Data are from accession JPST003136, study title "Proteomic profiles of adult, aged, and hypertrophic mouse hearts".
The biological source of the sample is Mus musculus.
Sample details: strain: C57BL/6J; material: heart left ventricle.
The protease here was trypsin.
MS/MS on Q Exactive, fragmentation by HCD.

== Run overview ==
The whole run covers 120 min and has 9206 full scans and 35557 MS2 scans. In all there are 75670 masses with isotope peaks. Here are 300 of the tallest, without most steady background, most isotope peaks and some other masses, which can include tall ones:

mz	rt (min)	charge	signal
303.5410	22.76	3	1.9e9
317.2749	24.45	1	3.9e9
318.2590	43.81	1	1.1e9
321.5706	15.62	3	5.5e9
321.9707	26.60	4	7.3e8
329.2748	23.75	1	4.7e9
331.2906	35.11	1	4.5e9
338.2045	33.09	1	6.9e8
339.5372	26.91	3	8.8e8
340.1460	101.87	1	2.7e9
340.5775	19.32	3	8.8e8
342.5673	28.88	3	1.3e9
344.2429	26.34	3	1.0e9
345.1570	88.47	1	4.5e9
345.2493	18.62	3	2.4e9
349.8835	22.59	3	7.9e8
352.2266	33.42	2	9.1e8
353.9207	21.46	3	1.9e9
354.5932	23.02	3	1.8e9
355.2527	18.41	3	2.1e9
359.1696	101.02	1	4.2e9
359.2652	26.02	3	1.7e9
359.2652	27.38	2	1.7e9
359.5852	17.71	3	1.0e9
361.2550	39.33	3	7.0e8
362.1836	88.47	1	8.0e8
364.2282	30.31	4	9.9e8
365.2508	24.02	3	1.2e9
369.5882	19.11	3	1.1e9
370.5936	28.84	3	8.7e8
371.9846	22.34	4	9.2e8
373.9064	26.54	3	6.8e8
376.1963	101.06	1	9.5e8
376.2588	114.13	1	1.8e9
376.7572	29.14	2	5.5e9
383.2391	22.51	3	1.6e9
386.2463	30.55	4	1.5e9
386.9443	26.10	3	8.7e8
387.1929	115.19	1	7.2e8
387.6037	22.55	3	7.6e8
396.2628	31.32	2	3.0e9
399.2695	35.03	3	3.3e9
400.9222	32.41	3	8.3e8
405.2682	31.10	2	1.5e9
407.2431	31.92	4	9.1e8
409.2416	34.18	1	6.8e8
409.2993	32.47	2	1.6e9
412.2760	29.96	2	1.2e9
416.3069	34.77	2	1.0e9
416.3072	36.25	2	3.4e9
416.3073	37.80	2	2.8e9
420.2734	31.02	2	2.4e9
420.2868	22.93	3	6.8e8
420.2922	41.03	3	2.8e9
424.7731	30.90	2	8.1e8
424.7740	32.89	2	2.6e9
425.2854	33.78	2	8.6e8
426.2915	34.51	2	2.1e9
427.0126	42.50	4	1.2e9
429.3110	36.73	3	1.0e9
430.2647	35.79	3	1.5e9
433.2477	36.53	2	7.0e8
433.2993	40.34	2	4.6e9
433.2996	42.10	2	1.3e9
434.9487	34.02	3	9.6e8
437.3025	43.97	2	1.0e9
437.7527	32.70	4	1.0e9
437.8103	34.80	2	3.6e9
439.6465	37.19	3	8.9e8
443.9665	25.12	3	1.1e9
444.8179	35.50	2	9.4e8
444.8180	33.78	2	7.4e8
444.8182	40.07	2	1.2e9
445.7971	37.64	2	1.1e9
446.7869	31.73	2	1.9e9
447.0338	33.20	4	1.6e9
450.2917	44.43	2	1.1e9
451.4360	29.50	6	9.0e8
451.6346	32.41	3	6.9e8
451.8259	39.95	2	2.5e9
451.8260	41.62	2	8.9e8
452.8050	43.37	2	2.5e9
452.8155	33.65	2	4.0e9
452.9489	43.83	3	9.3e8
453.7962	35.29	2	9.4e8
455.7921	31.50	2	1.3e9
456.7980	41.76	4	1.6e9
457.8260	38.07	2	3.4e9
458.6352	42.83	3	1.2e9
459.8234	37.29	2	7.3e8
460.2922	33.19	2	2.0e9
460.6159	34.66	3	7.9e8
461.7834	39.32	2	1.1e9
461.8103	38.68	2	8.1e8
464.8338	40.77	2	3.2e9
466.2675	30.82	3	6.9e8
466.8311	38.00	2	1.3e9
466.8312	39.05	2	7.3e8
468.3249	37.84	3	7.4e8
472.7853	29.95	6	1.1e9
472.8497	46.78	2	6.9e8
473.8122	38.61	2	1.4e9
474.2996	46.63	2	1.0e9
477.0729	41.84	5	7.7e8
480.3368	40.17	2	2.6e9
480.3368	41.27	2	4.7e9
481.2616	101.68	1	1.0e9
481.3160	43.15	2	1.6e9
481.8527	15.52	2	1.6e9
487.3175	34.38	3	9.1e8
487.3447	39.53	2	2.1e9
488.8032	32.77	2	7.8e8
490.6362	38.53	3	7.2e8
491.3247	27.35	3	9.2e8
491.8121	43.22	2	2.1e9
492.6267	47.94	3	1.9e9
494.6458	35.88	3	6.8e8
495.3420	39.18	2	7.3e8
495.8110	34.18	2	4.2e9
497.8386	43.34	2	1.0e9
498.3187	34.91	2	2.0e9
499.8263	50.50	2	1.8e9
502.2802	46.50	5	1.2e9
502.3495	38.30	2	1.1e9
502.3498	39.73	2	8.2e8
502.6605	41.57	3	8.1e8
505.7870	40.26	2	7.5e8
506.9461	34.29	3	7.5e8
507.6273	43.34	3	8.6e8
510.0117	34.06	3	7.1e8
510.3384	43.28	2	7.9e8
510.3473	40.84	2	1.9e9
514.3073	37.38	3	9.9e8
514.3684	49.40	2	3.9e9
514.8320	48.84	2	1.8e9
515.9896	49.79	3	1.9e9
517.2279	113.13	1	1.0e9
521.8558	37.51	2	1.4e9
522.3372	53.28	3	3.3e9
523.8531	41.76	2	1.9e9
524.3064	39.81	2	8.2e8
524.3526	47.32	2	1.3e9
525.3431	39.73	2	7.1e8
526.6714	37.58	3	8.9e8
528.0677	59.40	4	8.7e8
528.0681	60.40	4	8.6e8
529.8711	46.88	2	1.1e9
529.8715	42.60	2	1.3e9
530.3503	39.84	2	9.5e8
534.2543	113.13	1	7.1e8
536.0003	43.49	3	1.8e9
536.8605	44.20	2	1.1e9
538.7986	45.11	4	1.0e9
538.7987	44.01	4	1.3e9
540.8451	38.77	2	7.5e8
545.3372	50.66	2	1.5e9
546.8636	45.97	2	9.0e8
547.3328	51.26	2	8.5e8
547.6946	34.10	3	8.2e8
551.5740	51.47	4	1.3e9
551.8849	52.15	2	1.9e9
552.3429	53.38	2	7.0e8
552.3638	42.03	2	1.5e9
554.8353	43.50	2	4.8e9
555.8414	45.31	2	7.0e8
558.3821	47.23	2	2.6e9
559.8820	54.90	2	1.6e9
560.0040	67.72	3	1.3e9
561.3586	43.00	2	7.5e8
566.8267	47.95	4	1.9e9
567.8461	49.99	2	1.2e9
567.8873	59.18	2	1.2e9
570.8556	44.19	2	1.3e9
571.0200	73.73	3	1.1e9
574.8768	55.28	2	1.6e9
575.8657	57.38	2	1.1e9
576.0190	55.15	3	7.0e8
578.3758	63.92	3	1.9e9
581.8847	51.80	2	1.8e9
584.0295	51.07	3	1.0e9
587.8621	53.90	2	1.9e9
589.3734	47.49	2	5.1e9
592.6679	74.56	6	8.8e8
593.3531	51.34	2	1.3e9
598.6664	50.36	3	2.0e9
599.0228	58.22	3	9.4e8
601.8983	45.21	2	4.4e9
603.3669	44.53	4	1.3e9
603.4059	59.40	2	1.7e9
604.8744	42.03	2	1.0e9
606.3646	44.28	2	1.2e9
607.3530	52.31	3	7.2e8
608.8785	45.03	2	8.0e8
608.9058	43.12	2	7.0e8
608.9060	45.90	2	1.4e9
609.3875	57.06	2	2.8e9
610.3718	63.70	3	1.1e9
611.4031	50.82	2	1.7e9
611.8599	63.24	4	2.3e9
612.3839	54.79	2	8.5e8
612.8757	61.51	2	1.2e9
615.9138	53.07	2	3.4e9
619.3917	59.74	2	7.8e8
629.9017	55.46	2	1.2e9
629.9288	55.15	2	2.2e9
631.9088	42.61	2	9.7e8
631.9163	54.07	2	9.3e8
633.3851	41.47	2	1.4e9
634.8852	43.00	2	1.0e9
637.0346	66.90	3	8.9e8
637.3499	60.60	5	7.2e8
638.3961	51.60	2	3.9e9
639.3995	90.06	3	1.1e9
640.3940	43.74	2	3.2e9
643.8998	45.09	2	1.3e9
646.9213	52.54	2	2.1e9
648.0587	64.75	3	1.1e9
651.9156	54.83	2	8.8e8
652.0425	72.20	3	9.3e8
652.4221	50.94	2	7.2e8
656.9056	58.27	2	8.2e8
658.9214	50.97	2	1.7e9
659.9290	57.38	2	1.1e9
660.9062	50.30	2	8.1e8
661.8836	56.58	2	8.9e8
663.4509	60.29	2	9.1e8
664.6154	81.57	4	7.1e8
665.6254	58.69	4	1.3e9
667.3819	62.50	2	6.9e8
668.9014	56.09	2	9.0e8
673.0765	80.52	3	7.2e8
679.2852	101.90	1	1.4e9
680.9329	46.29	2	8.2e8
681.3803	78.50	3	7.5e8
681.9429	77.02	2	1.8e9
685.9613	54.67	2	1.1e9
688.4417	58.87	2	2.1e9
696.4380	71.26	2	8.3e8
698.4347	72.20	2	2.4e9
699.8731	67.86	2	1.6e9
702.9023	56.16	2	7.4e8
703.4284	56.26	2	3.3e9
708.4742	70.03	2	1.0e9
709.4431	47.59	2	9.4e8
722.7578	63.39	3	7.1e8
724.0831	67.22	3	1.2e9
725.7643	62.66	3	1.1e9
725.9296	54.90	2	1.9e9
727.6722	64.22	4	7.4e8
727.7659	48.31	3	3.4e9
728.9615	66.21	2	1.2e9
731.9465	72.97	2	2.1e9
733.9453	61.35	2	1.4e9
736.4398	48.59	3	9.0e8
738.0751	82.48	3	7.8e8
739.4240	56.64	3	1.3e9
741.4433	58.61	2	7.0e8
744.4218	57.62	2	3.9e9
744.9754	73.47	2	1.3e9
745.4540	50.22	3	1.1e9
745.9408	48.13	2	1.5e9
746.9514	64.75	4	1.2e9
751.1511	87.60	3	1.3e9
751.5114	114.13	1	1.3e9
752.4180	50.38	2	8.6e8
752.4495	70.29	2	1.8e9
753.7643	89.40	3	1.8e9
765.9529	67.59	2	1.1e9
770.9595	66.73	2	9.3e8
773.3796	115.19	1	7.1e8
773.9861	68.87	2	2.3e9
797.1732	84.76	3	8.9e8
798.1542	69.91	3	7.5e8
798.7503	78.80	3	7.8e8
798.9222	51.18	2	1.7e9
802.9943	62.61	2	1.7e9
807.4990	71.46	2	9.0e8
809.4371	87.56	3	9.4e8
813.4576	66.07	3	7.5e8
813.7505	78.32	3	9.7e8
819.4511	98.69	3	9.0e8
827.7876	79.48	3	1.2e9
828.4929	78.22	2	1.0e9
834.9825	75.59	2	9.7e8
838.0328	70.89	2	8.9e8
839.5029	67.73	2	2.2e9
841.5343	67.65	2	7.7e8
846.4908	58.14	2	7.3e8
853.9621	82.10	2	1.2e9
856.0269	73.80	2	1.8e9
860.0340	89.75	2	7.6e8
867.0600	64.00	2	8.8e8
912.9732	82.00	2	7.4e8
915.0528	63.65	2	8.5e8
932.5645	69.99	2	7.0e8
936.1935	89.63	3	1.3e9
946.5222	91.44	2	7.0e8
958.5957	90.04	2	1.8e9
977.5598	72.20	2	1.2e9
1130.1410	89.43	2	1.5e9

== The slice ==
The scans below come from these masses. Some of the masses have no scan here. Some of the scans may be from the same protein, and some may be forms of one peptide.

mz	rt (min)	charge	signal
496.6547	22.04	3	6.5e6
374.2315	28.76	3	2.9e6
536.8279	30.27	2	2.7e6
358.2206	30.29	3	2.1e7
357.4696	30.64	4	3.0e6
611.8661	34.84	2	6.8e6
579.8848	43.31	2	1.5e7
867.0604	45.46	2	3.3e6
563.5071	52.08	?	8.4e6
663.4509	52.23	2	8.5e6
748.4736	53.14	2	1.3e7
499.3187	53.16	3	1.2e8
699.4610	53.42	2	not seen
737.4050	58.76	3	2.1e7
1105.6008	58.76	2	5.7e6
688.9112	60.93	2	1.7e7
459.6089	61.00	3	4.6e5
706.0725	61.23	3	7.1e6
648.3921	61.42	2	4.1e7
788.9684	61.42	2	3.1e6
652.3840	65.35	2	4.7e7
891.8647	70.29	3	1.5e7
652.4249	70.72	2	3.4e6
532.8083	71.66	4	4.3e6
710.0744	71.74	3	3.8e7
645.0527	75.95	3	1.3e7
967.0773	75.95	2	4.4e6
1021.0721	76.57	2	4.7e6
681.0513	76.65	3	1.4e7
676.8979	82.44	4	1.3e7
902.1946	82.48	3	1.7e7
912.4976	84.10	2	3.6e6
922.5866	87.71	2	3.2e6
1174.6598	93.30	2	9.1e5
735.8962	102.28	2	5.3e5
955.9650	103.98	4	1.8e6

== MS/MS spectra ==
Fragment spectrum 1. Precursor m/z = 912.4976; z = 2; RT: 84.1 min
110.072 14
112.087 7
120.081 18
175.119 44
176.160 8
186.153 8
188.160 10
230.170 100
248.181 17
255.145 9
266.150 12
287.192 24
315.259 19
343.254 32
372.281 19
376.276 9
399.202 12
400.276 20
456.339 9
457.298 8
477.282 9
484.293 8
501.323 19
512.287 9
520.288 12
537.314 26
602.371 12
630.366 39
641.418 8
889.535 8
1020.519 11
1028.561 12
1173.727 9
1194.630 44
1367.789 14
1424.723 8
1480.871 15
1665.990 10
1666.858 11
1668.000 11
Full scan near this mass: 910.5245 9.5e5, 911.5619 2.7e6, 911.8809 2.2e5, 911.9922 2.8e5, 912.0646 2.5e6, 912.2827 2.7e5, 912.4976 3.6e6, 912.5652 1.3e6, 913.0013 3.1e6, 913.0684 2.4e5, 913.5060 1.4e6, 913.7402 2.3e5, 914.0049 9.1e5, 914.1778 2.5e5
Rank 1: (+229.16)-GITEPPFGIFVFDR
Estimated confidence: highly likely, 90%
Could also be: none
From: Desmoglein-2 (Dsg2, O55111)
What each peak is: 175.119: y1, 1194.630: y10, 1424.723: y12, 287.192: b1, 400.276: b2, 501.323: b3, 630.366: b4, 1028.561: b8, 372.281: a2, 602.371: a4, 399.202: internal PPFG, 512.287: internal PPFGI, 112.087: R-NH3 immonium, 120.081: F immonium, 230.170: intact tag

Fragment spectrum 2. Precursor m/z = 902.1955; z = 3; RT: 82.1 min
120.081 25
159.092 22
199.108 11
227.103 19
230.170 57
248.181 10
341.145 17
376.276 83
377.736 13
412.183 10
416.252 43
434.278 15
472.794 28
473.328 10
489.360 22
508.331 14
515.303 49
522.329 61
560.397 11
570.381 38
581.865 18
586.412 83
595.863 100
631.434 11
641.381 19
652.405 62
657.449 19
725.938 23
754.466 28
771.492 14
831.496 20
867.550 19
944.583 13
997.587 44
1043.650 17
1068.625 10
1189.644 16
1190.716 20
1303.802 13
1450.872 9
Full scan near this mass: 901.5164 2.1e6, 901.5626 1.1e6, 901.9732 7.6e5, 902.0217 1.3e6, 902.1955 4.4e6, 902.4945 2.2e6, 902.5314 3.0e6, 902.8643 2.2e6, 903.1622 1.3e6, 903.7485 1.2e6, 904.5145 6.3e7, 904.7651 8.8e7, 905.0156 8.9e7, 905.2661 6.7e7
Rank 1: (+229.16)-K(+229.16)EDLVFIFWAPENAPLK(+229.16)
Estimated confidence: almost certain, 99%
Could also be: none
From: Cofilin-1 (Cfl1, P18760)
What each peak is: 376.276: y1, 489.360: y2, 586.412: y3, 657.449: y4, 771.492: y5, 997.587: y7, 1068.625: y8, 831.496: b3, 416.252: b3++, 944.583: b4, 472.794: b4++, 1043.650: b5, 522.329: b5++, 1190.716: b6, 595.863: b6++, 1303.802: b7, 652.405: b7++, 1450.872: b8, 725.938: b8++, 754.466: y5-NH3, 377.736: y5-NH3++, 199.108: internal PE-CO, 227.103: internal PE, 341.145: internal PEN, 412.183: internal APEN, 120.081: F immonium, 159.092: W immonium, 230.170: intact tag

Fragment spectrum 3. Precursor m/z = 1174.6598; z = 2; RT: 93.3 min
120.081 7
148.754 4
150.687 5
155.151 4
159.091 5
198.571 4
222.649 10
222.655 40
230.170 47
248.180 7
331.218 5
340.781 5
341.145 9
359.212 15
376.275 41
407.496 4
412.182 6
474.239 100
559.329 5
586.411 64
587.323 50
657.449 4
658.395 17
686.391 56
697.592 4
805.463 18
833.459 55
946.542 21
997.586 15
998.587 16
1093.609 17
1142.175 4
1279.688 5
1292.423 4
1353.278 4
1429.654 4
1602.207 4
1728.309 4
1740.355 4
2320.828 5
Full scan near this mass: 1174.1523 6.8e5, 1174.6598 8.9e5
Rank 1: (+229.16)-EDLVFIFWAPENAPLK(+229.16) isolated at M+1
Estimated confidence: almost certain, 99%
Could also be: none
From: Cofilin-1 (Cfl1, P18760)
What each peak is: 376.275: y1, 586.411: y3, 657.449: y4, 997.586: y7, 359.212: b1, 474.239: b2, 587.323: b3, 686.391: b4, 833.459: b5, 946.542: b6, 1093.609: b7, 1279.688: b8, 331.218: a1, 559.329: a3, 658.395: a4, 805.463: a5, 341.145: internal PEN, 412.182: internal APEN, 120.081: F immonium, 159.091: W immonium, 230.170: intact tag, 998.587: y7 iso1

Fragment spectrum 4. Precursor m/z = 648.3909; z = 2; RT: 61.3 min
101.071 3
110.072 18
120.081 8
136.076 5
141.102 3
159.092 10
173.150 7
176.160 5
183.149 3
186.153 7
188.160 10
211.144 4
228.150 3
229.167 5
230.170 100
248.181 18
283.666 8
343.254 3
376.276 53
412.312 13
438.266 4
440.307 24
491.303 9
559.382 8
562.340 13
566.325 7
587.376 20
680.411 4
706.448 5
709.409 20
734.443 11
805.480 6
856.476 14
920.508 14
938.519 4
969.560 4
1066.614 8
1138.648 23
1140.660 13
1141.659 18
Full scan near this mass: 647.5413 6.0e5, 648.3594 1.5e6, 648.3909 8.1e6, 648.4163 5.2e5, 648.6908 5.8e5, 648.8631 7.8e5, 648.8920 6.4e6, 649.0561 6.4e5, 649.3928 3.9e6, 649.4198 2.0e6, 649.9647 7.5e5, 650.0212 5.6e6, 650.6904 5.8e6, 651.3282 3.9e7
Rank 1: (+229.16)-PLFFADK(+229.16)
Estimated confidence: almost certain, 99%
Could also be: none
From: Annexin A6 (Anxa6, P14824)
What each peak is: 376.276: y1, 491.303: y2, 562.340: y3, 709.409: y4, 856.476: y5, 969.560: y6, 440.307: b2, 587.376: b3, 734.443: b4, 805.480: b5, 920.508: b6, 412.312: a2, 559.382: a3, 706.448: a4, 120.081: F immonium, 230.170: intact tag

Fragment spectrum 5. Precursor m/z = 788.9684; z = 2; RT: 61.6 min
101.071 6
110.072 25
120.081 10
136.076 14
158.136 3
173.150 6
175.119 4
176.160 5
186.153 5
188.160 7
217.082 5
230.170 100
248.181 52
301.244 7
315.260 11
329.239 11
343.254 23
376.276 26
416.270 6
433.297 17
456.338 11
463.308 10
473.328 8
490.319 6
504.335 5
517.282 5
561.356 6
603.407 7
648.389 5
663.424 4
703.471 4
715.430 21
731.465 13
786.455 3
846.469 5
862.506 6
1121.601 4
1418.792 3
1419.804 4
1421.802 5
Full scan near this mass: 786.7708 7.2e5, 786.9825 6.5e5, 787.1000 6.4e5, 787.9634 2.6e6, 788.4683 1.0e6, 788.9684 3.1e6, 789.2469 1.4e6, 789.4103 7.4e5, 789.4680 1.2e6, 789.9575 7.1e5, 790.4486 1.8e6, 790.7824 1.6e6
Rank 1: (+229.16)-LIFQMPQNK(+229.16)
Estimated confidence: almost certain, 99%
Could also be: none
From: Ras GTPase-activating-like protein IQGAP1 (Iqgap1, Q9JKF1) (or a close relative)
What each peak is: 376.276: y1, 490.319: y2, 715.430: y4, 846.469: y5, 1121.601: y7, 343.254: b1, 456.338: b2, 603.407: b3, 731.465: b4, 862.506: b5, 315.260: a1, 703.471: a4, 101.071: Q immonium, 120.081: F immonium, 230.170: intact tag

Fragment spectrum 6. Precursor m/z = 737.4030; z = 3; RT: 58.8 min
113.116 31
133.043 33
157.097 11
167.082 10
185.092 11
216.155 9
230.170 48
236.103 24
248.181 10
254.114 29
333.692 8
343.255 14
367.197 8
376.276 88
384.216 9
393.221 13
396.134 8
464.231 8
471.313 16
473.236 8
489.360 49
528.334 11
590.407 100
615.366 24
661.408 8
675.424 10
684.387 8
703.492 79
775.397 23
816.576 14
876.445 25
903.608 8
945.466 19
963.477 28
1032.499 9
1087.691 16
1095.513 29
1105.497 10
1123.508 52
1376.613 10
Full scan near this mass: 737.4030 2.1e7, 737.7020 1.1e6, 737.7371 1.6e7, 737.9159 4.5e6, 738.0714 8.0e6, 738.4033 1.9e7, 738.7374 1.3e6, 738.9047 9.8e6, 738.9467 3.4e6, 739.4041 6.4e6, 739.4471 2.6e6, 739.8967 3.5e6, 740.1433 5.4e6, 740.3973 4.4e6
Rank 1: (+229.16)-LQGSC(+57.02)TSC(+57.02)PSSIITLK(+229.16)
Estimated confidence: almost certain, 99%
Could also be: none
From: NFU1 iron-sulfur cluster scaffold homolog, mitochondrial (Nfu1, Q9QZ23)
What each peak is: 376.276: y1, 489.360: y2, 590.407: y3, 703.492: y4, 816.576: y5, 903.608: y6, 1087.691: y8, 343.255: b1, 471.313: b2, 528.334: b3, 615.366: b4, 775.397: b5, 876.445: b6, 963.477: b7, 1123.508: b8, 945.466: b7-H2O, 1105.497: b8-H2O, 1376.613: b11-H2O, 1095.513: a8, 157.097: internal PS-CO, 167.082: internal PS-H2O, 185.092: internal PS, 133.043: C(cam) immonium, 230.170: intact tag

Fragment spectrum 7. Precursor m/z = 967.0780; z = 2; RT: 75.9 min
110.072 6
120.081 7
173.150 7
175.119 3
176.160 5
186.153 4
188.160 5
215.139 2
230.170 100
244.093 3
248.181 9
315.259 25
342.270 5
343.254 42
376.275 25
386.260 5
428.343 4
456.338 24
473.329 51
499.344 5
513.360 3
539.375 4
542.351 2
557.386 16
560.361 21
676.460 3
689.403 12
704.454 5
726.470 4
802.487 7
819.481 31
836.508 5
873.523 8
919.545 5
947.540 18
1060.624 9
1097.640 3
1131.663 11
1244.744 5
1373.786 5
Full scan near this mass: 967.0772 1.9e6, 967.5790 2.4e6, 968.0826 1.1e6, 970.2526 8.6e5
Rank 1: (+229.16)-ILTFDQLALESPK(+229.16)
Estimated confidence: almost certain, 99%
Could also be: none
From: Large ribosomal subunit protein eL18 (Rpl18, P35980)
What each peak is: 376.275: y1, 473.329: y2, 560.361: y3, 689.403: y4, 802.487: y5, 873.523: y6, 343.254: b1, 456.338: b2, 557.386: b3, 704.454: b4, 819.481: b5, 947.540: b6, 1060.624: b7, 1131.663: b8, 1244.744: b9, 1373.786: b10, 542.351: y3-H2O, 1097.640: y8-NH3, 539.375: b3-H2O, 315.259: a1, 428.343: a2, 676.460: a4, 919.545: a6, 215.139: internal LT, 244.093: internal DQ, 120.081: F immonium, 230.170: intact tag

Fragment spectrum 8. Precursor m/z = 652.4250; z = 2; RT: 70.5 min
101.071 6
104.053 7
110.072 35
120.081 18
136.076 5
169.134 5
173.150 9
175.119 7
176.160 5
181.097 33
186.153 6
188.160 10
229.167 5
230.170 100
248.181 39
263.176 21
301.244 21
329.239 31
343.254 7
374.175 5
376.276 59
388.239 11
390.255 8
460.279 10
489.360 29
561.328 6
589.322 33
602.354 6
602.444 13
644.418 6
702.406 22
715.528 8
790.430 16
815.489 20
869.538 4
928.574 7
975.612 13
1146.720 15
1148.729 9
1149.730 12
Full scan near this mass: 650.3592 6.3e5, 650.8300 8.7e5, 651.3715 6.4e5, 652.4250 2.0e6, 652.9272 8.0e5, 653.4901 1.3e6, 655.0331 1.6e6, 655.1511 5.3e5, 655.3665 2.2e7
Rank 1: (+229.16)-VMELLLK(+229.16)
Estimated confidence: almost certain, 98%
Could also be: none
From: Ankyrin-1 (Ank1, Q02357) (or a close relative)
What each peak is: 376.276: y1, 489.360: y2, 602.444: y3, 715.528: y4, 975.612: y6, 329.239: b1, 460.279: b2, 589.322: b3, 702.406: b4, 815.489: b5, 928.574: b6, 301.244: a1, 561.328: a3, 374.175: internal MEL, 104.053: M immonium, 230.170: intact tag

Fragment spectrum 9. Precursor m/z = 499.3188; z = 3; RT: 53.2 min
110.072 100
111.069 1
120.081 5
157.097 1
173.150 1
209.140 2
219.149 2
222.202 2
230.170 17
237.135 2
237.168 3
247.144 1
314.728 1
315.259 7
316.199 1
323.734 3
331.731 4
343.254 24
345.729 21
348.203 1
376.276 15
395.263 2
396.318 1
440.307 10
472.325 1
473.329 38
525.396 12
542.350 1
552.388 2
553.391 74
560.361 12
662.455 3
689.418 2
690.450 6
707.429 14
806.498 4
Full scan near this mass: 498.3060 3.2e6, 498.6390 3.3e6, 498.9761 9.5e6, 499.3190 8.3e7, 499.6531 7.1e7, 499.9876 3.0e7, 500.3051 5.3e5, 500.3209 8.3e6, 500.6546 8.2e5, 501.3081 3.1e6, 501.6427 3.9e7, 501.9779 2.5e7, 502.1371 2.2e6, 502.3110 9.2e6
Rank 1: (+229.16)-IPLHVFSPK(+229.16)
Estimated confidence: almost certain, 99%
Could also be: none
From: Isoform 2 of PDZ and LIM domain protein 5 (Pdlim5, Q8CI51-2) (or a close relative)
What each peak is: 376.276: y1, 473.329: y2, 237.168: y2++, 560.361: y3, 707.429: y4, 806.498: y5, 343.254: b1, 440.307: b2, 553.391: b3, 690.450: b4, 345.729: b4++, 395.263: b5++, 542.350: y3-H2O, 689.418: y4-H2O, 315.259: a1, 525.396: a3, 662.455: a4, 209.140: internal HV-CO, 219.149: internal VF-CO, 237.135: internal HV, 247.144: internal VF, 348.203: internal PLH, 110.072: H immonium, 120.081: F immonium, 230.170: intact tag

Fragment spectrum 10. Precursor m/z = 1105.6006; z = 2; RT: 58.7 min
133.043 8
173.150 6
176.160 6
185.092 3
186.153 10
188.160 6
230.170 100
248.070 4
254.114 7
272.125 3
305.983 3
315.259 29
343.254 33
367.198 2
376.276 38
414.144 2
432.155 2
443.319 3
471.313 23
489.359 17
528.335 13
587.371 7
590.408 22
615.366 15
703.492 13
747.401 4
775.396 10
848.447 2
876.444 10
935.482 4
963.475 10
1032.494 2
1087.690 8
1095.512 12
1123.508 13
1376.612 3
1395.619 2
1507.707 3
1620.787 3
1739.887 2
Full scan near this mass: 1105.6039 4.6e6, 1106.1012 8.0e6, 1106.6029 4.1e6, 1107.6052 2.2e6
Same neutral mass as scan 6, at another charge and at about the same time. The peaks in common include that scan's b6, b7, b8, y1, y2, y3, y4 and y8.
Rank 1: (+229.16)-LQGSC(+57.02)TSC(+57.02)PSSIITLK(+229.16)
Estimated confidence: almost certain, 99%
Could also be: none
From: NFU1 iron-sulfur cluster scaffold homolog, mitochondrial (Nfu1, Q9QZ23)
What each peak is: 376.276: y1, 489.359: y2, 590.408: y3, 703.492: y4, 1087.690: y8, 1739.887: y14, 343.254: b1, 471.313: b2, 528.335: b3, 615.366: b4, 775.396: b5, 876.444: b6, 963.475: b7, 1123.508: b8, 1507.707: b12, 1620.787: b13, 1376.612: b11-H2O, 315.259: a1, 443.319: a2, 587.371: a4, 747.401: a5, 848.447: a6, 935.482: a7, 1095.512: a8, 185.092: internal PS, 248.070: internal SC(+57.02), 254.114: internal PSS-H2O, 272.125: internal PSS, 432.155: internal SC(+57.02)PS, 133.043: C(cam) immonium, 230.170: intact tag

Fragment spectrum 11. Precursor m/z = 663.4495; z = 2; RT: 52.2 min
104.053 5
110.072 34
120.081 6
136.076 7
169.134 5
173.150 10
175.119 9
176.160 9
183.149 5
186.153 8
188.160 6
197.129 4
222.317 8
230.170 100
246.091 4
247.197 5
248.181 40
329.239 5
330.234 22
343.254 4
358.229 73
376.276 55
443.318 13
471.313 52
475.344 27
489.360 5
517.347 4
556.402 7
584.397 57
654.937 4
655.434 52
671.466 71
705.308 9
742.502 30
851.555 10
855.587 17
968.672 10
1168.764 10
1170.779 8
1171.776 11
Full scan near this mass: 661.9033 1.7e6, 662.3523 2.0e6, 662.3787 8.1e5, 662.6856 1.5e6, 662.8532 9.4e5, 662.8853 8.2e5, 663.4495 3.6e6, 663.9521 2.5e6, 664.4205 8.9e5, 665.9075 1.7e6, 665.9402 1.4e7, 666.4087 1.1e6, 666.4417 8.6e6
Rank 1: (+229.16)-QILAPVVK(+229.16)
Estimated confidence: more likely than not, 75%
Could also be: (+229.16)-QLLAPVVK(+229.16), less likely, 25%
These differ only by I and L, which have the same mass.
From: Ras GTPase-activating-like protein IQGAP1 (Iqgap1, Q9JKF1) (or a close relative)
What each peak is (top candidate): 376.276: y1, 475.344: y2, 671.466: y4, 742.502: y5, 855.587: y6, 968.672: y7, 358.229: b1, 471.313: b2, 584.397: b3, 655.434: b4, 851.555: b6, 330.234: a1, 443.318: a2, 556.402: a3, 654.937: p-NH3++, 169.134: internal PV-CO, 197.129: internal PV, 230.170: intact tag

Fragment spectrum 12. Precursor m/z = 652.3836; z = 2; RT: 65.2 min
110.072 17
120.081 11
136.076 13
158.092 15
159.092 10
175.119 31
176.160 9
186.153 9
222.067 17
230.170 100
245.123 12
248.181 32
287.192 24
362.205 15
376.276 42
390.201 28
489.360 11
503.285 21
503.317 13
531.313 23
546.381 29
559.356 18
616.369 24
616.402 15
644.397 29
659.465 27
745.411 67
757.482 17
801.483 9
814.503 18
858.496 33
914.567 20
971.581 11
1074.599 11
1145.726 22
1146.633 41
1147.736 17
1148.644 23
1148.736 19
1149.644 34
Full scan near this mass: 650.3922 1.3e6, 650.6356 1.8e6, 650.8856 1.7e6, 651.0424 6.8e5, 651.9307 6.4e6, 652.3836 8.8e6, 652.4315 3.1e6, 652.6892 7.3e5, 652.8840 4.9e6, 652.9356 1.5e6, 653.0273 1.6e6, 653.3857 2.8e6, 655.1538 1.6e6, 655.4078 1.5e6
Rank 1: (+229.16)-C(+57.02)LIEILASR
Estimated confidence: almost certain, 99%
Could also be: none
From: Annexin A6 (Anxa6, P14824) (or a close relative)
What each peak is: 175.119: y1, 559.356: y5, 801.483: y7, 914.567: y8, 390.201: b1, 503.285: b2, 616.369: b3, 745.411: b4, 858.496: b5, 971.581: b6, 158.092: y1-NH3, 245.123: y2-NH3, 362.205: a1, 230.170: intact tag
Likely also present: (+229.16)-GPFLLGIK(+229.16), charge 2, m/z 651.93; its peaks: 376.276: y1, 489.360: y2, 531.313: b3, 546.381: y3, 644.397: b4, 659.465: y4, 757.482: b5, 814.503: b6

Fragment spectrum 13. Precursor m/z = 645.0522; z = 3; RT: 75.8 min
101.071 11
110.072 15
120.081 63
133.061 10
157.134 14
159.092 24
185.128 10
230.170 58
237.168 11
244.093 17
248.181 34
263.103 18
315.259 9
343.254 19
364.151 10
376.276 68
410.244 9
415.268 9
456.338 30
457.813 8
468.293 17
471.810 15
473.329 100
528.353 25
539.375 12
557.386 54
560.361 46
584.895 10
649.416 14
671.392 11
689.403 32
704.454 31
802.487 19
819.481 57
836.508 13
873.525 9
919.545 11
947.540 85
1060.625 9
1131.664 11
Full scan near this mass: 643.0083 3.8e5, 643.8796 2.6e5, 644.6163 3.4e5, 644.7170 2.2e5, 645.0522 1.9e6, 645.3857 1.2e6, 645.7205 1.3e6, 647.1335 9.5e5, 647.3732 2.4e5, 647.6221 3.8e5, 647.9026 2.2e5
The same neutral mass as scan 7, in a different charge state and at about the same time. Recurring here: scan 7's b7, b8, y1, y2, y3, y4, y5 and y6.
Rank 1: (+229.16)-ILTFDQLALESPK(+229.16)
Estimated confidence: almost certain, 99%
Could also be: none
From: Large ribosomal subunit protein eL18 (Rpl18, P35980)
What each peak is: 376.276: y1, 473.329: y2, 237.168: y2++, 560.361: y3, 689.403: y4, 802.487: y5, 873.525: y6, 343.254: b1, 456.338: b2, 557.386: b3, 704.454: b4, 819.481: b5, 947.540: b6, 1060.625: b7, 1131.664: b8, 671.392: y4-H2O, 539.375: b3-H2O, 315.259: a1, 919.545: a6, 157.134: internal LA-CO, 185.128: internal LA, 244.093: internal DQ, 263.103: internal FD, 364.151: internal TFD, 101.071: Q immonium, 120.081: F immonium, 230.170: intact tag

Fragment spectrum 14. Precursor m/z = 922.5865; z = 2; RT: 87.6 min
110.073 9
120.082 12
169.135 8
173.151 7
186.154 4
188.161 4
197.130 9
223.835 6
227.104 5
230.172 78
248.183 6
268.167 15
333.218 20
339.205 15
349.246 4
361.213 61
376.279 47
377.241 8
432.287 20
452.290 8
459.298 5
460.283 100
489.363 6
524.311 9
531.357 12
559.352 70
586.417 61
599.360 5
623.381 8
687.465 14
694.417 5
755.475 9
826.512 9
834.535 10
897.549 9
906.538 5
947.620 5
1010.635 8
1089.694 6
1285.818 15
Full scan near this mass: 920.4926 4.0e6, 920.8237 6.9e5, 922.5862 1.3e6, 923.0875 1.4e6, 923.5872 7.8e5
Rank 1: (+229.16)-MVVPVAALFTPLK(+229.16)
Estimated confidence: highly likely, 90%
Could also be: none
From: Protein transport protein Sec23A (Sec23a, Q01405)
What each peak is: 376.279: y1, 489.363: y2, 586.417: y3, 687.465: y4, 834.535: y5, 947.620: y6, 1089.694: y8, 1285.818: y10, 361.213: b1, 460.283: b2, 559.352: b3, 755.475: b5, 826.512: b6, 897.549: b7, 1010.635: b8, 333.218: a1, 432.287: a2, 531.357: a3, 169.135: internal VP-CO, 197.130: internal VP, 268.167: internal PVA, 339.205: internal PVAA, 452.290: internal PVAAL, 599.360: internal PVAALF, 120.082: F immonium, 230.172: intact tag

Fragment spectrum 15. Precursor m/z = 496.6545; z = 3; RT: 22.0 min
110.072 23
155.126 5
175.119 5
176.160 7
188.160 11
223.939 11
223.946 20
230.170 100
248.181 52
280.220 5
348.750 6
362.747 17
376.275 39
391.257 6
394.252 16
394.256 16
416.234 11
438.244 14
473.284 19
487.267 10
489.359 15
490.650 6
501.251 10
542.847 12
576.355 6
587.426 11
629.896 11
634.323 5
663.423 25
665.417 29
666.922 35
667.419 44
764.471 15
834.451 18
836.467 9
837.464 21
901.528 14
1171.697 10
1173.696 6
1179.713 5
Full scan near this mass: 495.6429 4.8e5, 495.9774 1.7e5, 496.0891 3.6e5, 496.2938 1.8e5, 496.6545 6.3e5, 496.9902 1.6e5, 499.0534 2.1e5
Rank 1: (+229.16)-K(+229.16)HTSSLK(+229.16)
Estimated confidence: almost certain, 99%
Could also be: none
From: Delta-1-pyrroline-5-carboxylate dehydrogenase, mitochondrial (Aldh4a1, Q8CHT0)
What each peak is: 376.275: y1, 489.359: y2, 663.423: y4, 764.471: y5, 901.528: y6, 587.426: b1, 362.747: b2++, 490.650: p-H2O+++, 110.072: H immonium, 230.170: intact tag

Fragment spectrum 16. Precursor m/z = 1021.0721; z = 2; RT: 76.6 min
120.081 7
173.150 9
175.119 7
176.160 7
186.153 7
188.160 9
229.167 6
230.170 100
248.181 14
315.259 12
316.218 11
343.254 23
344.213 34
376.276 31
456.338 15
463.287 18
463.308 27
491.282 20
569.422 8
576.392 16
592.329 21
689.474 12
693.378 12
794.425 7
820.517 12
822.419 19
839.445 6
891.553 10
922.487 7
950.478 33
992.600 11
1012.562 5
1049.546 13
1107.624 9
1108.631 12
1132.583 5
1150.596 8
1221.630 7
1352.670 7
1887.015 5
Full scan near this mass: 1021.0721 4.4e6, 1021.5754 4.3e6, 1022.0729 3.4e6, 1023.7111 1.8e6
Rank 1: (+229.16)-NFTTEQVTAMLLSK(+229.16)
Estimated confidence: almost certain, 99%
Could also be: none
From: Heat shock 70 kDa protein 4 (Hspa4, Q61316)
What each peak is: 376.276: y1, 463.308: y2, 576.392: y3, 689.474: y4, 820.517: y5, 891.553: y6, 992.600: y7, 344.213: b1, 491.282: b2, 592.329: b3, 693.378: b4, 822.419: b5, 950.478: b6, 1049.546: b7, 1150.596: b8, 1221.630: b9, 1352.670: b10, 1132.583: b8-H2O, 316.218: a1, 463.287: a2, 794.425: a5, 922.487: a6, 1012.562: p-NH3++, 120.081: F immonium, 230.170: intact tag

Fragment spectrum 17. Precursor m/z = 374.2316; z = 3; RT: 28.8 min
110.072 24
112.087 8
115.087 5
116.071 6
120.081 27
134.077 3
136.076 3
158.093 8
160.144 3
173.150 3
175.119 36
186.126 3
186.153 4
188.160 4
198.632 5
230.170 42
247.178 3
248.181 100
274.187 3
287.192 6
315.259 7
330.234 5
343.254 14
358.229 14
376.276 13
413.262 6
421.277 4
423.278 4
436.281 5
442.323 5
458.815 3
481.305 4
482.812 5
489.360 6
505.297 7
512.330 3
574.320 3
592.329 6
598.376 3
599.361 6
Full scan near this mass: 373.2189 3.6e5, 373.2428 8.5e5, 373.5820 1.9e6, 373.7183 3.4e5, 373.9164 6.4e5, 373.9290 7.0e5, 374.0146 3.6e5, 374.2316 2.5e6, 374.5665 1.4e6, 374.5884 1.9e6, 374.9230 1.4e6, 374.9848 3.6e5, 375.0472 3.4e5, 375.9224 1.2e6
Rank 1: (+229.16)-GAFSVVRR
Estimated confidence: almost certain, 99%
Could also be: none
From: Calcium/calmodulin-dependent protein kinase type II subunit delta (Camk2d, Q6PHZ2) (or a close relative)
What each peak is: 175.119: y1, 287.192: b1, 358.229: b2, 505.297: b3, 592.329: b4, 158.093: y1-NH3, 413.262: y3-NH3, 512.330: y4-NH3, 598.376: y5-H2O, 599.361: y5-NH3, 574.320: b4-H2O, 330.234: a2, 112.087: R-NH3 immonium, 120.081: F immonium, 230.170: intact tag

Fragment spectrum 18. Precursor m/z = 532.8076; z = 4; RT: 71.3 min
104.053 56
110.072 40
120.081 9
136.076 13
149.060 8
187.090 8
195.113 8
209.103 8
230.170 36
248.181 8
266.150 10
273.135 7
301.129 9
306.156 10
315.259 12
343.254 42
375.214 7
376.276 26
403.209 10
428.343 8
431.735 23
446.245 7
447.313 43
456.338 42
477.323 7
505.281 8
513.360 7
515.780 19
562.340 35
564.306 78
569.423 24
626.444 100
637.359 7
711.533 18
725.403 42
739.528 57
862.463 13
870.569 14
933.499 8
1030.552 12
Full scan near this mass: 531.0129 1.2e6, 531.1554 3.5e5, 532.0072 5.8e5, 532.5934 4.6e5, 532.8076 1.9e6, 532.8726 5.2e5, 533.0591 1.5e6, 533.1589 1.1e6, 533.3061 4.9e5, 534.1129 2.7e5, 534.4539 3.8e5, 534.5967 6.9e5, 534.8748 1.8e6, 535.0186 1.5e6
Rank 1: (+229.16)-LILGLMMPPAHYDAK(+229.16)
Estimated confidence: almost certain, 99%
Could also be: none
From: Annexin A6 (Anxa6, P14824)
What each peak is: 376.276: y1, 447.313: y2, 562.340: y3, 725.403: y4, 862.463: y5, 431.735: y5++, 933.499: y6, 1030.552: y7, 515.780: y7++, 564.306: y8++, 343.254: b1, 456.338: b2, 569.423: b3, 626.444: b4, 739.528: b5, 870.569: b6, 315.259: a1, 428.343: a2, 711.533: a5, 195.113: internal PP, 209.103: internal AH, 266.150: internal PPA, 273.135: internal HY-CO, 301.129: internal HY, 306.156: internal PAH, 403.209: internal PPAH, 104.053: M immonium, 110.072: H immonium, 136.076: Y immonium, 230.170: intact tag

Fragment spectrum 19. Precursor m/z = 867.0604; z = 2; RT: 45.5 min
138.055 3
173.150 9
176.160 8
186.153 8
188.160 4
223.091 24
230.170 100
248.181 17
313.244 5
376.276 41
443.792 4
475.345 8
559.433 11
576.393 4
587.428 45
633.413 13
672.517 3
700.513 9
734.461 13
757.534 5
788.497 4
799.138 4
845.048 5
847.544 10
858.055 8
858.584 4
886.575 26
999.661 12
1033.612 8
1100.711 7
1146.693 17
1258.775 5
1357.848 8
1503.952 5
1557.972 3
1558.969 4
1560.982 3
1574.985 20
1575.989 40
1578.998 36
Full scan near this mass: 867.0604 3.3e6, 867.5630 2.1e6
Rank 1: (+229.16)-K(+229.16)LGELTGTVK(+229.16)
Estimated confidence: almost certain, 99%
Could also be: none
From: Mitochondrial import inner membrane translocase subunit TIM44 (Timm44, O35857)
What each peak is: 376.276: y1, 475.345: y2, 576.393: y3, 633.413: y4, 734.461: y5, 847.544: y6, 1033.612: y8, 1146.693: y9, 587.428: b1, 700.513: b2, 757.534: b3, 886.575: b4, 999.661: b5, 1100.711: b6, 1258.775: b8, 1357.848: b9, 559.433: a1, 672.517: a2, 858.584: a4, 858.055: p-H2O++, 230.170: intact tag

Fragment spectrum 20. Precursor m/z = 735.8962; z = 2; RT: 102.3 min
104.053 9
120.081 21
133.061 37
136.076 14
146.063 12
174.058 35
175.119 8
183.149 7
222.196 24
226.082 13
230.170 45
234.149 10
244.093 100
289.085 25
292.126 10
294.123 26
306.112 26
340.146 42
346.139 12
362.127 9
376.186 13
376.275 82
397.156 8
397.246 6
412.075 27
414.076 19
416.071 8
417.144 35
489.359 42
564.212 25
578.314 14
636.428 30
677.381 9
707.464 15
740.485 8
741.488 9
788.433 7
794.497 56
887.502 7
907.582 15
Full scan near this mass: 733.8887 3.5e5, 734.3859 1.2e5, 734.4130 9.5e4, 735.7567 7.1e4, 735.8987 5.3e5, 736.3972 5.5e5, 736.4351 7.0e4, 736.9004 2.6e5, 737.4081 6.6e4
Rank 1: (+42.01)-MDQFISAFLK(+229.16)
Estimated confidence: almost certain, 99%
Could also be: none
From: Interferon gamma inducible protein 47 (Ifi47, Q99M59)
What each peak is: 376.275: y1, 489.359: y2, 636.428: y3, 707.464: y4, 794.497: y5, 907.582: y6, 174.058: b1, 289.085: b2, 417.144: b3, 564.212: b4, 146.063: a1, 244.093: internal DQ, 104.053: M immonium, 120.081: F immonium, 230.170: intact tag

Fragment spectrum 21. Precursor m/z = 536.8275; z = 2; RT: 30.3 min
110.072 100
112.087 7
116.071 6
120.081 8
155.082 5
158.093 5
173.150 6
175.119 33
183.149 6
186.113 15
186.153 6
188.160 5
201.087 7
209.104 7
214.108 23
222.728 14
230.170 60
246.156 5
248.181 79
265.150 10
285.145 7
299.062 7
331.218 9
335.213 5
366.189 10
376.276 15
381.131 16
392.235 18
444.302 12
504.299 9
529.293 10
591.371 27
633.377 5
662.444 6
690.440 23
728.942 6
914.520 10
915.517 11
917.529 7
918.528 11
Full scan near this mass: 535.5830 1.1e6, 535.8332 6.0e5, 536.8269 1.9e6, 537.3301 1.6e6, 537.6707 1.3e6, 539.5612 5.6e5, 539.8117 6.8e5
Rank 1: (+229.16)-TLFVHAR
Estimated confidence: almost certain, 99%
Could also be: none
From: Cadherin-13 (Cdh13, Q9WTR5)
What each peak is: 175.119: y1, 246.156: y2, 331.218: b1, 444.302: b2, 591.371: b3, 690.440: b4, 158.093: y1-NH3, 366.189: y3-NH3, 662.444: a4, 110.072: H immonium, 112.087: R-NH3 immonium, 120.081: F immonium, 230.170: intact tag

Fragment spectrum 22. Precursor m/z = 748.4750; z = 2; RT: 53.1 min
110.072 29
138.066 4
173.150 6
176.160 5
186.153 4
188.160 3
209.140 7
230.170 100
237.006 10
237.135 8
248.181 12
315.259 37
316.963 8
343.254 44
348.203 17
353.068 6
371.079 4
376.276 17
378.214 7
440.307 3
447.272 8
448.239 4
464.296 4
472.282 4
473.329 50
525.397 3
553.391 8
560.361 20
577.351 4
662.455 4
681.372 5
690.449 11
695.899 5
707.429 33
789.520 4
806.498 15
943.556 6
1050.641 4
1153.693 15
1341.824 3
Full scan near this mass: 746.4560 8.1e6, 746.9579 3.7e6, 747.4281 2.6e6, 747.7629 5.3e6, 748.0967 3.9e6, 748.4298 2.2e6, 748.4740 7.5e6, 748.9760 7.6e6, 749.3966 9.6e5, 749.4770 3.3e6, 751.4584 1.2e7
Same neutral mass as scan 9, at another charge and at about the same time. Shared peaks include scan 9's b2, b3, b4, y1, y2, y3, y4 and y5.
Rank 1: (+229.16)-IPLHVFSPK(+229.16)
Estimated confidence: almost certain, 99%
Could also be: none
From: Isoform 2 of PDZ and LIM domain protein 5 (Pdlim5, Q8CI51-2) (or a close relative)
What each peak is: 376.276: y1, 473.329: y2, 560.361: y3, 707.429: y4, 806.498: y5, 943.556: y6, 472.282: y6++, 1153.693: y8, 577.351: y8++, 343.254: b1, 440.307: b2, 553.391: b3, 690.449: b4, 789.520: b5, 315.259: a1, 525.397: a3, 662.455: a4, 209.140: internal HV-CO, 237.135: internal HV, 348.203: internal PLH, 447.272: internal PLHV, 681.372: internal PLHVFS, 110.072: H immonium, 230.170: intact tag

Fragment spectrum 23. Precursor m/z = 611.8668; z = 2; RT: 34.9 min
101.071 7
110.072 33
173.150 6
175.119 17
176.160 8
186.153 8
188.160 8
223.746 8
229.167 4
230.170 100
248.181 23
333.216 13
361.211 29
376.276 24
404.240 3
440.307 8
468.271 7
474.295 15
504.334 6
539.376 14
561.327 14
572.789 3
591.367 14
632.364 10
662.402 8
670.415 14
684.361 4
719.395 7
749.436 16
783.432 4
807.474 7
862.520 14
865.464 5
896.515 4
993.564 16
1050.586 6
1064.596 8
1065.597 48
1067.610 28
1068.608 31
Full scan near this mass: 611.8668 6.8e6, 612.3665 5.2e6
Rank 1: (+229.16)-MSLTGQK(+229.16)
Estimated confidence: more likely than not, 80%
Could also be: (+229.16)-MLSTGQK(+229.16), less likely, 10%
The order of two neighbouring residues is in doubt.
From: X-linked retinitis pigmentosa GTPase regulator (Rpgr, Q9R0X5), if the peptide is right
What each peak is (top candidate): 376.276: y1, 504.334: y2, 662.402: y4, 862.520: y6, 361.211: b1, 561.327: b3, 719.395: b5, 333.216: a1, 101.071: Q immonium, 230.170: intact tag

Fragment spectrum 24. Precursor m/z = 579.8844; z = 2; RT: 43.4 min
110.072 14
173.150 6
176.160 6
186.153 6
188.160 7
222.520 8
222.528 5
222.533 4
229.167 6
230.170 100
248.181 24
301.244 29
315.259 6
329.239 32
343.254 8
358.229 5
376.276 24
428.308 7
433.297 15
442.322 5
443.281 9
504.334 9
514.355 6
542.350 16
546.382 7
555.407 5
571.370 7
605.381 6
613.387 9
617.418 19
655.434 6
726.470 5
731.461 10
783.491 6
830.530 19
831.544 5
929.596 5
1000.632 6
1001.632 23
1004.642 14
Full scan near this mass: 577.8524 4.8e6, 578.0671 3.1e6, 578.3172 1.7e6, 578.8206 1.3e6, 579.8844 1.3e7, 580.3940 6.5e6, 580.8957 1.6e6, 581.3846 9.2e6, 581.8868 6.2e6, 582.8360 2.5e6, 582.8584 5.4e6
Rank 1: (+229.16)-VVNALGK(+229.16)
Estimated confidence: almost certain, 99%
Could also be: none
From: Splicing factor 3B subunit 1 (Sf3b1, Q99NB9) (or a close relative)
What each peak is: 376.276: y1, 433.297: y2, 546.382: y3, 617.418: y4, 731.461: y5, 830.530: y6, 329.239: b1, 428.308: b2, 542.350: b3, 613.387: b4, 726.470: b5, 783.491: b6, 301.244: a1, 514.355: a3, 571.370: p-NH3++, 230.170: intact tag

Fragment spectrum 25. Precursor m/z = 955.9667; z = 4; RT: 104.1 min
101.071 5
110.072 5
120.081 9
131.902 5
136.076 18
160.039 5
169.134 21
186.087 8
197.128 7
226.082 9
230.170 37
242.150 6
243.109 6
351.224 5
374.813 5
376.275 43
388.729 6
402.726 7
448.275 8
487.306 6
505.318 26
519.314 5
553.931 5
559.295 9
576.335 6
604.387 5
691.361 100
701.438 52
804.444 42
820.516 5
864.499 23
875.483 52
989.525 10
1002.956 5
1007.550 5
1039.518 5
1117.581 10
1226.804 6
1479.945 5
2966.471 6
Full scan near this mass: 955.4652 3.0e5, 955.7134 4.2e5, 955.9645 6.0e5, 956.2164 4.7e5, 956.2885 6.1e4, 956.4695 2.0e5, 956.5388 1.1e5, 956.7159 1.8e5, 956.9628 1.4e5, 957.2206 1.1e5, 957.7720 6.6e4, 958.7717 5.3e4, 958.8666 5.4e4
Rank 1: (+229.16)-SGIQNM(+15.99)LQFYIPEVEGVEQVMDDDESDEK(+229.16) isolated at M+2
Estimated confidence: about even, 60%
Could also be: none
From: NFU1 iron-sulfur cluster scaffold homolog, mitochondrial (Nfu1, Q9QZ23), if the peptide is right
What each peak is: 376.275: y1, 505.318: y2, 487.306: b3, 989.525: b7, 1117.581: b8, 101.071: Q immonium, 120.081: F immonium, 136.076: Y immonium, 230.170: intact tag

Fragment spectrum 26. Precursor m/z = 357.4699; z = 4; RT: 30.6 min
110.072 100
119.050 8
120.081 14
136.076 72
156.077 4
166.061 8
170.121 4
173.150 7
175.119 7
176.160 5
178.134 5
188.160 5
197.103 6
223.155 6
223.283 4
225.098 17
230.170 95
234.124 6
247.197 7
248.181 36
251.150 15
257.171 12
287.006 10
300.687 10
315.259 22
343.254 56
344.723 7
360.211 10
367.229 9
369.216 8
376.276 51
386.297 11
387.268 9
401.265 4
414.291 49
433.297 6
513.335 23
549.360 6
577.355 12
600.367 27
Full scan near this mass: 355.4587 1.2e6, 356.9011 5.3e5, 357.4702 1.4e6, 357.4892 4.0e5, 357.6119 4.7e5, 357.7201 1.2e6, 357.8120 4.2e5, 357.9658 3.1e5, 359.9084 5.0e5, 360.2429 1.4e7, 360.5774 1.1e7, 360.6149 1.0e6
Rank 1: (+229.16)-LAYLHSHK(+229.16)
Estimated confidence: almost certain, 99%
Could also be: none
From: Ras GTPase-activating-like protein IQGAP1 (Iqgap1, Q9JKF1)
What each peak is: 376.276: y1, 513.335: y2, 257.171: y2++, 600.367: y3, 300.687: y3++, 369.216: y4++, 343.254: b1, 414.291: b2, 577.355: b3, 360.211: y4-H2O++, 315.259: a1, 386.297: a2, 549.360: a3, 197.103: internal HS-CO, 223.155: internal LH-CO, 225.098: internal HS, 251.150: internal LH, 110.072: H immonium, 136.076: Y immonium, 230.170: intact tag

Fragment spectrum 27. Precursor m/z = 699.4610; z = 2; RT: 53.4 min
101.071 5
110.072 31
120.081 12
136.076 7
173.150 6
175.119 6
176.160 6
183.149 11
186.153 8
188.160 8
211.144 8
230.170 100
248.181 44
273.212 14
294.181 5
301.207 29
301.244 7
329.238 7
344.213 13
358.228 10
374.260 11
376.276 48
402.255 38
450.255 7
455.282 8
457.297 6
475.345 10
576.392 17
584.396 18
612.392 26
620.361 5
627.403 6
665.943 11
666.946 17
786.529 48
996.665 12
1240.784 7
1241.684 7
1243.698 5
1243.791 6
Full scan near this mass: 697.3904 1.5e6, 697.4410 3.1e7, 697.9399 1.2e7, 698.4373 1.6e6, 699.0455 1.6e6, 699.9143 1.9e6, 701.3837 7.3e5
Rank 1: (+229.16)-ATPIPITVK(+229.16)
Estimated confidence: almost certain, 99%
Could also be: none
From: Desmoglein-2 (Dsg2, O55111)
What each peak is: 376.276: y1, 475.345: y2, 576.392: y3, 786.529: y5, 996.665: y7, 301.207: b1, 402.255: b2, 612.392: b4, 273.212: a1, 374.260: a2, 584.396: a4, 230.170: intact tag

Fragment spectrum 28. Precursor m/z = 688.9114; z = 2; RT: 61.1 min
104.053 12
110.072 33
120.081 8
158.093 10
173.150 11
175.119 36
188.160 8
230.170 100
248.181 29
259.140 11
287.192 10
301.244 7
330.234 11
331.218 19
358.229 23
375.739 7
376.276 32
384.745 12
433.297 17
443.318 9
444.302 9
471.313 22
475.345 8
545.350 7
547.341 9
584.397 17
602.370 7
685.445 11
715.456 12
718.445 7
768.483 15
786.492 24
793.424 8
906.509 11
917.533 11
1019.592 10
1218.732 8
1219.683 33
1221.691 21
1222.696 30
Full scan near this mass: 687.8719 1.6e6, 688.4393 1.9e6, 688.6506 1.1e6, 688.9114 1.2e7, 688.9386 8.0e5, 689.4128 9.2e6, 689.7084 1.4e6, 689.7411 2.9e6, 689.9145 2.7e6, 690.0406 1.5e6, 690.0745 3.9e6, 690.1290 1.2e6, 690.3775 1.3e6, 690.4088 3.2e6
Rank 1: (+229.16)-GAILTTMLATR
Estimated confidence: almost certain, 99%
Could also be: none
From: Calcium/calmodulin-dependent protein kinase type II subunit delta (Camk2d, Q6PHZ2) (or a close relative)
What each peak is: 175.119: y1, 793.424: y7, 906.509: y8, 1019.592: y9, 287.192: b1, 358.229: b2, 471.313: b3, 584.397: b4, 685.445: b5, 786.492: b6, 917.533: b7, 158.093: y1-NH3, 259.140: y2-NH3, 768.483: b6-H2O, 330.234: a2, 443.318: a3, 104.053: M immonium, 230.170: intact tag

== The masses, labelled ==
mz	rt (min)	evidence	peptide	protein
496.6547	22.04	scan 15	(+229.16)-K(+229.16)HTSSLK(+229.16)	Aldh4a1
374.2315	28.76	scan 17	(+229.16)-GAFSVVRR	Camk2d (or a close relative)
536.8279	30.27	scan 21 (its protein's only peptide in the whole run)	(+229.16)-TLFVHAR	Cdh13 (rests on one peptide)
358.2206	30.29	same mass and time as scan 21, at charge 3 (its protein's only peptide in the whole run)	(+229.16)-TLFVHAR	Cdh13 (rests on one peptide)
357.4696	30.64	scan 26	(+229.16)-LAYLHSHK(+229.16)	Iqgap1
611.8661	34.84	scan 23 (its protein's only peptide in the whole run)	(+229.16)-MSLTGQK(+229.16) (uncertain)	Rpgr, if the peptide is right (rests on one peptide)
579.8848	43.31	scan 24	(+229.16)-VVNALGK(+229.16)	Sf3b1 (or a close relative)
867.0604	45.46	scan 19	(+229.16)-K(+229.16)LGELTGTVK(+229.16)	Timm44
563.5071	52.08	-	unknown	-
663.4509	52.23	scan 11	(+229.16)-QILAPVVK(+229.16) (I or L uncertain)	Iqgap1 (or a close relative)
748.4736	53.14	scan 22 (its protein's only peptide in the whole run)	(+229.16)-IPLHVFSPK(+229.16)	Pdlim5 (or a close relative) (rests on one peptide)
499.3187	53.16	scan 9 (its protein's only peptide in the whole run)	(+229.16)-IPLHVFSPK(+229.16)	Pdlim5 (or a close relative) (rests on one peptide)
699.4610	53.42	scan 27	(+229.16)-ATPIPITVK(+229.16)	Dsg2
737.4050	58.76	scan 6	(+229.16)-LQGSC(+57.02)TSC(+57.02)PSSIITLK(+229.16)	Nfu1
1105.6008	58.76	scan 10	(+229.16)-LQGSC(+57.02)TSC(+57.02)PSSIITLK(+229.16)	Nfu1
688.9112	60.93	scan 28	(+229.16)-GAILTTMLATR	Camk2d (or a close relative)
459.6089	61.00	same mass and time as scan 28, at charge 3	(+229.16)-GAILTTMLATR	Camk2d (or a close relative)
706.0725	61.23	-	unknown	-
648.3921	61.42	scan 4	(+229.16)-PLFFADK(+229.16)	Anxa6
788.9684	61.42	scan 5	(+229.16)-LIFQMPQNK(+229.16)	Iqgap1 (or a close relative)
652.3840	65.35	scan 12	(+229.16)-C(+57.02)LIEILASR	Anxa6 (or a close relative)
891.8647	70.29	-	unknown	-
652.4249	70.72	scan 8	(+229.16)-VMELLLK(+229.16)	Ank1 (or a close relative)
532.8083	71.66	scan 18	(+229.16)-LILGLMMPPAHYDAK(+229.16)	Anxa6
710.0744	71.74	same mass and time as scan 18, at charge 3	(+229.16)-LILGLMMPPAHYDAK(+229.16)	Anxa6
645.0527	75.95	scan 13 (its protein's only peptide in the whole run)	(+229.16)-ILTFDQLALESPK(+229.16)	Rpl18 (rests on one peptide)
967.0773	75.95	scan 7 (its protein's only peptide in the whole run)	(+229.16)-ILTFDQLALESPK(+229.16)	Rpl18 (rests on one peptide)
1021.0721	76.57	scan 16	(+229.16)-NFTTEQVTAMLLSK(+229.16)	Hspa4
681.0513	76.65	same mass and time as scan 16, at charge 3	(+229.16)-NFTTEQVTAMLLSK(+229.16)	Hspa4
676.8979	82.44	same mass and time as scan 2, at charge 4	(+229.16)-K(+229.16)EDLVFIFWAPENAPLK(+229.16)	Cfl1
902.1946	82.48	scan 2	(+229.16)-K(+229.16)EDLVFIFWAPENAPLK(+229.16)	Cfl1
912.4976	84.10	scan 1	(+229.16)-GITEPPFGIFVFDR	Dsg2
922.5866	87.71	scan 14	(+229.16)-MVVPVAALFTPLK(+229.16)	Sec23a
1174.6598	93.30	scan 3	(+229.16)-EDLVFIFWAPENAPLK(+229.16) isolated at M+1	Cfl1
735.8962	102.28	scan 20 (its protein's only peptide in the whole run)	(+42.01)-MDQFISAFLK(+229.16)	Ifi47 (rests on one peptide)
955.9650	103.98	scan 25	(+229.16)-SGIQNM(+15.99)LQFYIPEVEGVEQVMDDDESDEK(+229.16) isolated at M+2 (uncertain)	Nfu1, if the peptide is right

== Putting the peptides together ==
- Scans 1 and 27: 2 peptides of Desmoglein-2 (Dsg2, O55111). These scans cover residues 98-111 and 375-383 of its 1122 residues.
- Scans 2 and 3: 2 peptides of Cofilin-1 (Cfl1, P18760). These scans cover residues 96-112 of its 166 residues.
- Scans 4, 12 and 18: 3 peptides of Annexin A6 (Anxa6, P14824). These scans cover residues 114-122, 428-442 and 601-607 of its 673 residues. 1 of the peptides could also come from a close relative.
- Scans 5, 11 and 26: 3 peptides of Ras GTPase-activating-like protein IQGAP1 (Iqgap1, Q9JKF1). These scans cover residues 799-806, 989-997 and 1070-1077 of its 1657 residues. 2 of the peptides could also come from a close relative.
- Scans 17 and 28: 2 peptides of Calcium/calmodulin-dependent protein kinase type II subunit delta (Camk2d, Q6PHZ2). These scans cover residues 23-30 and 302-312 of its 499 residues. Each could also come from a close relative.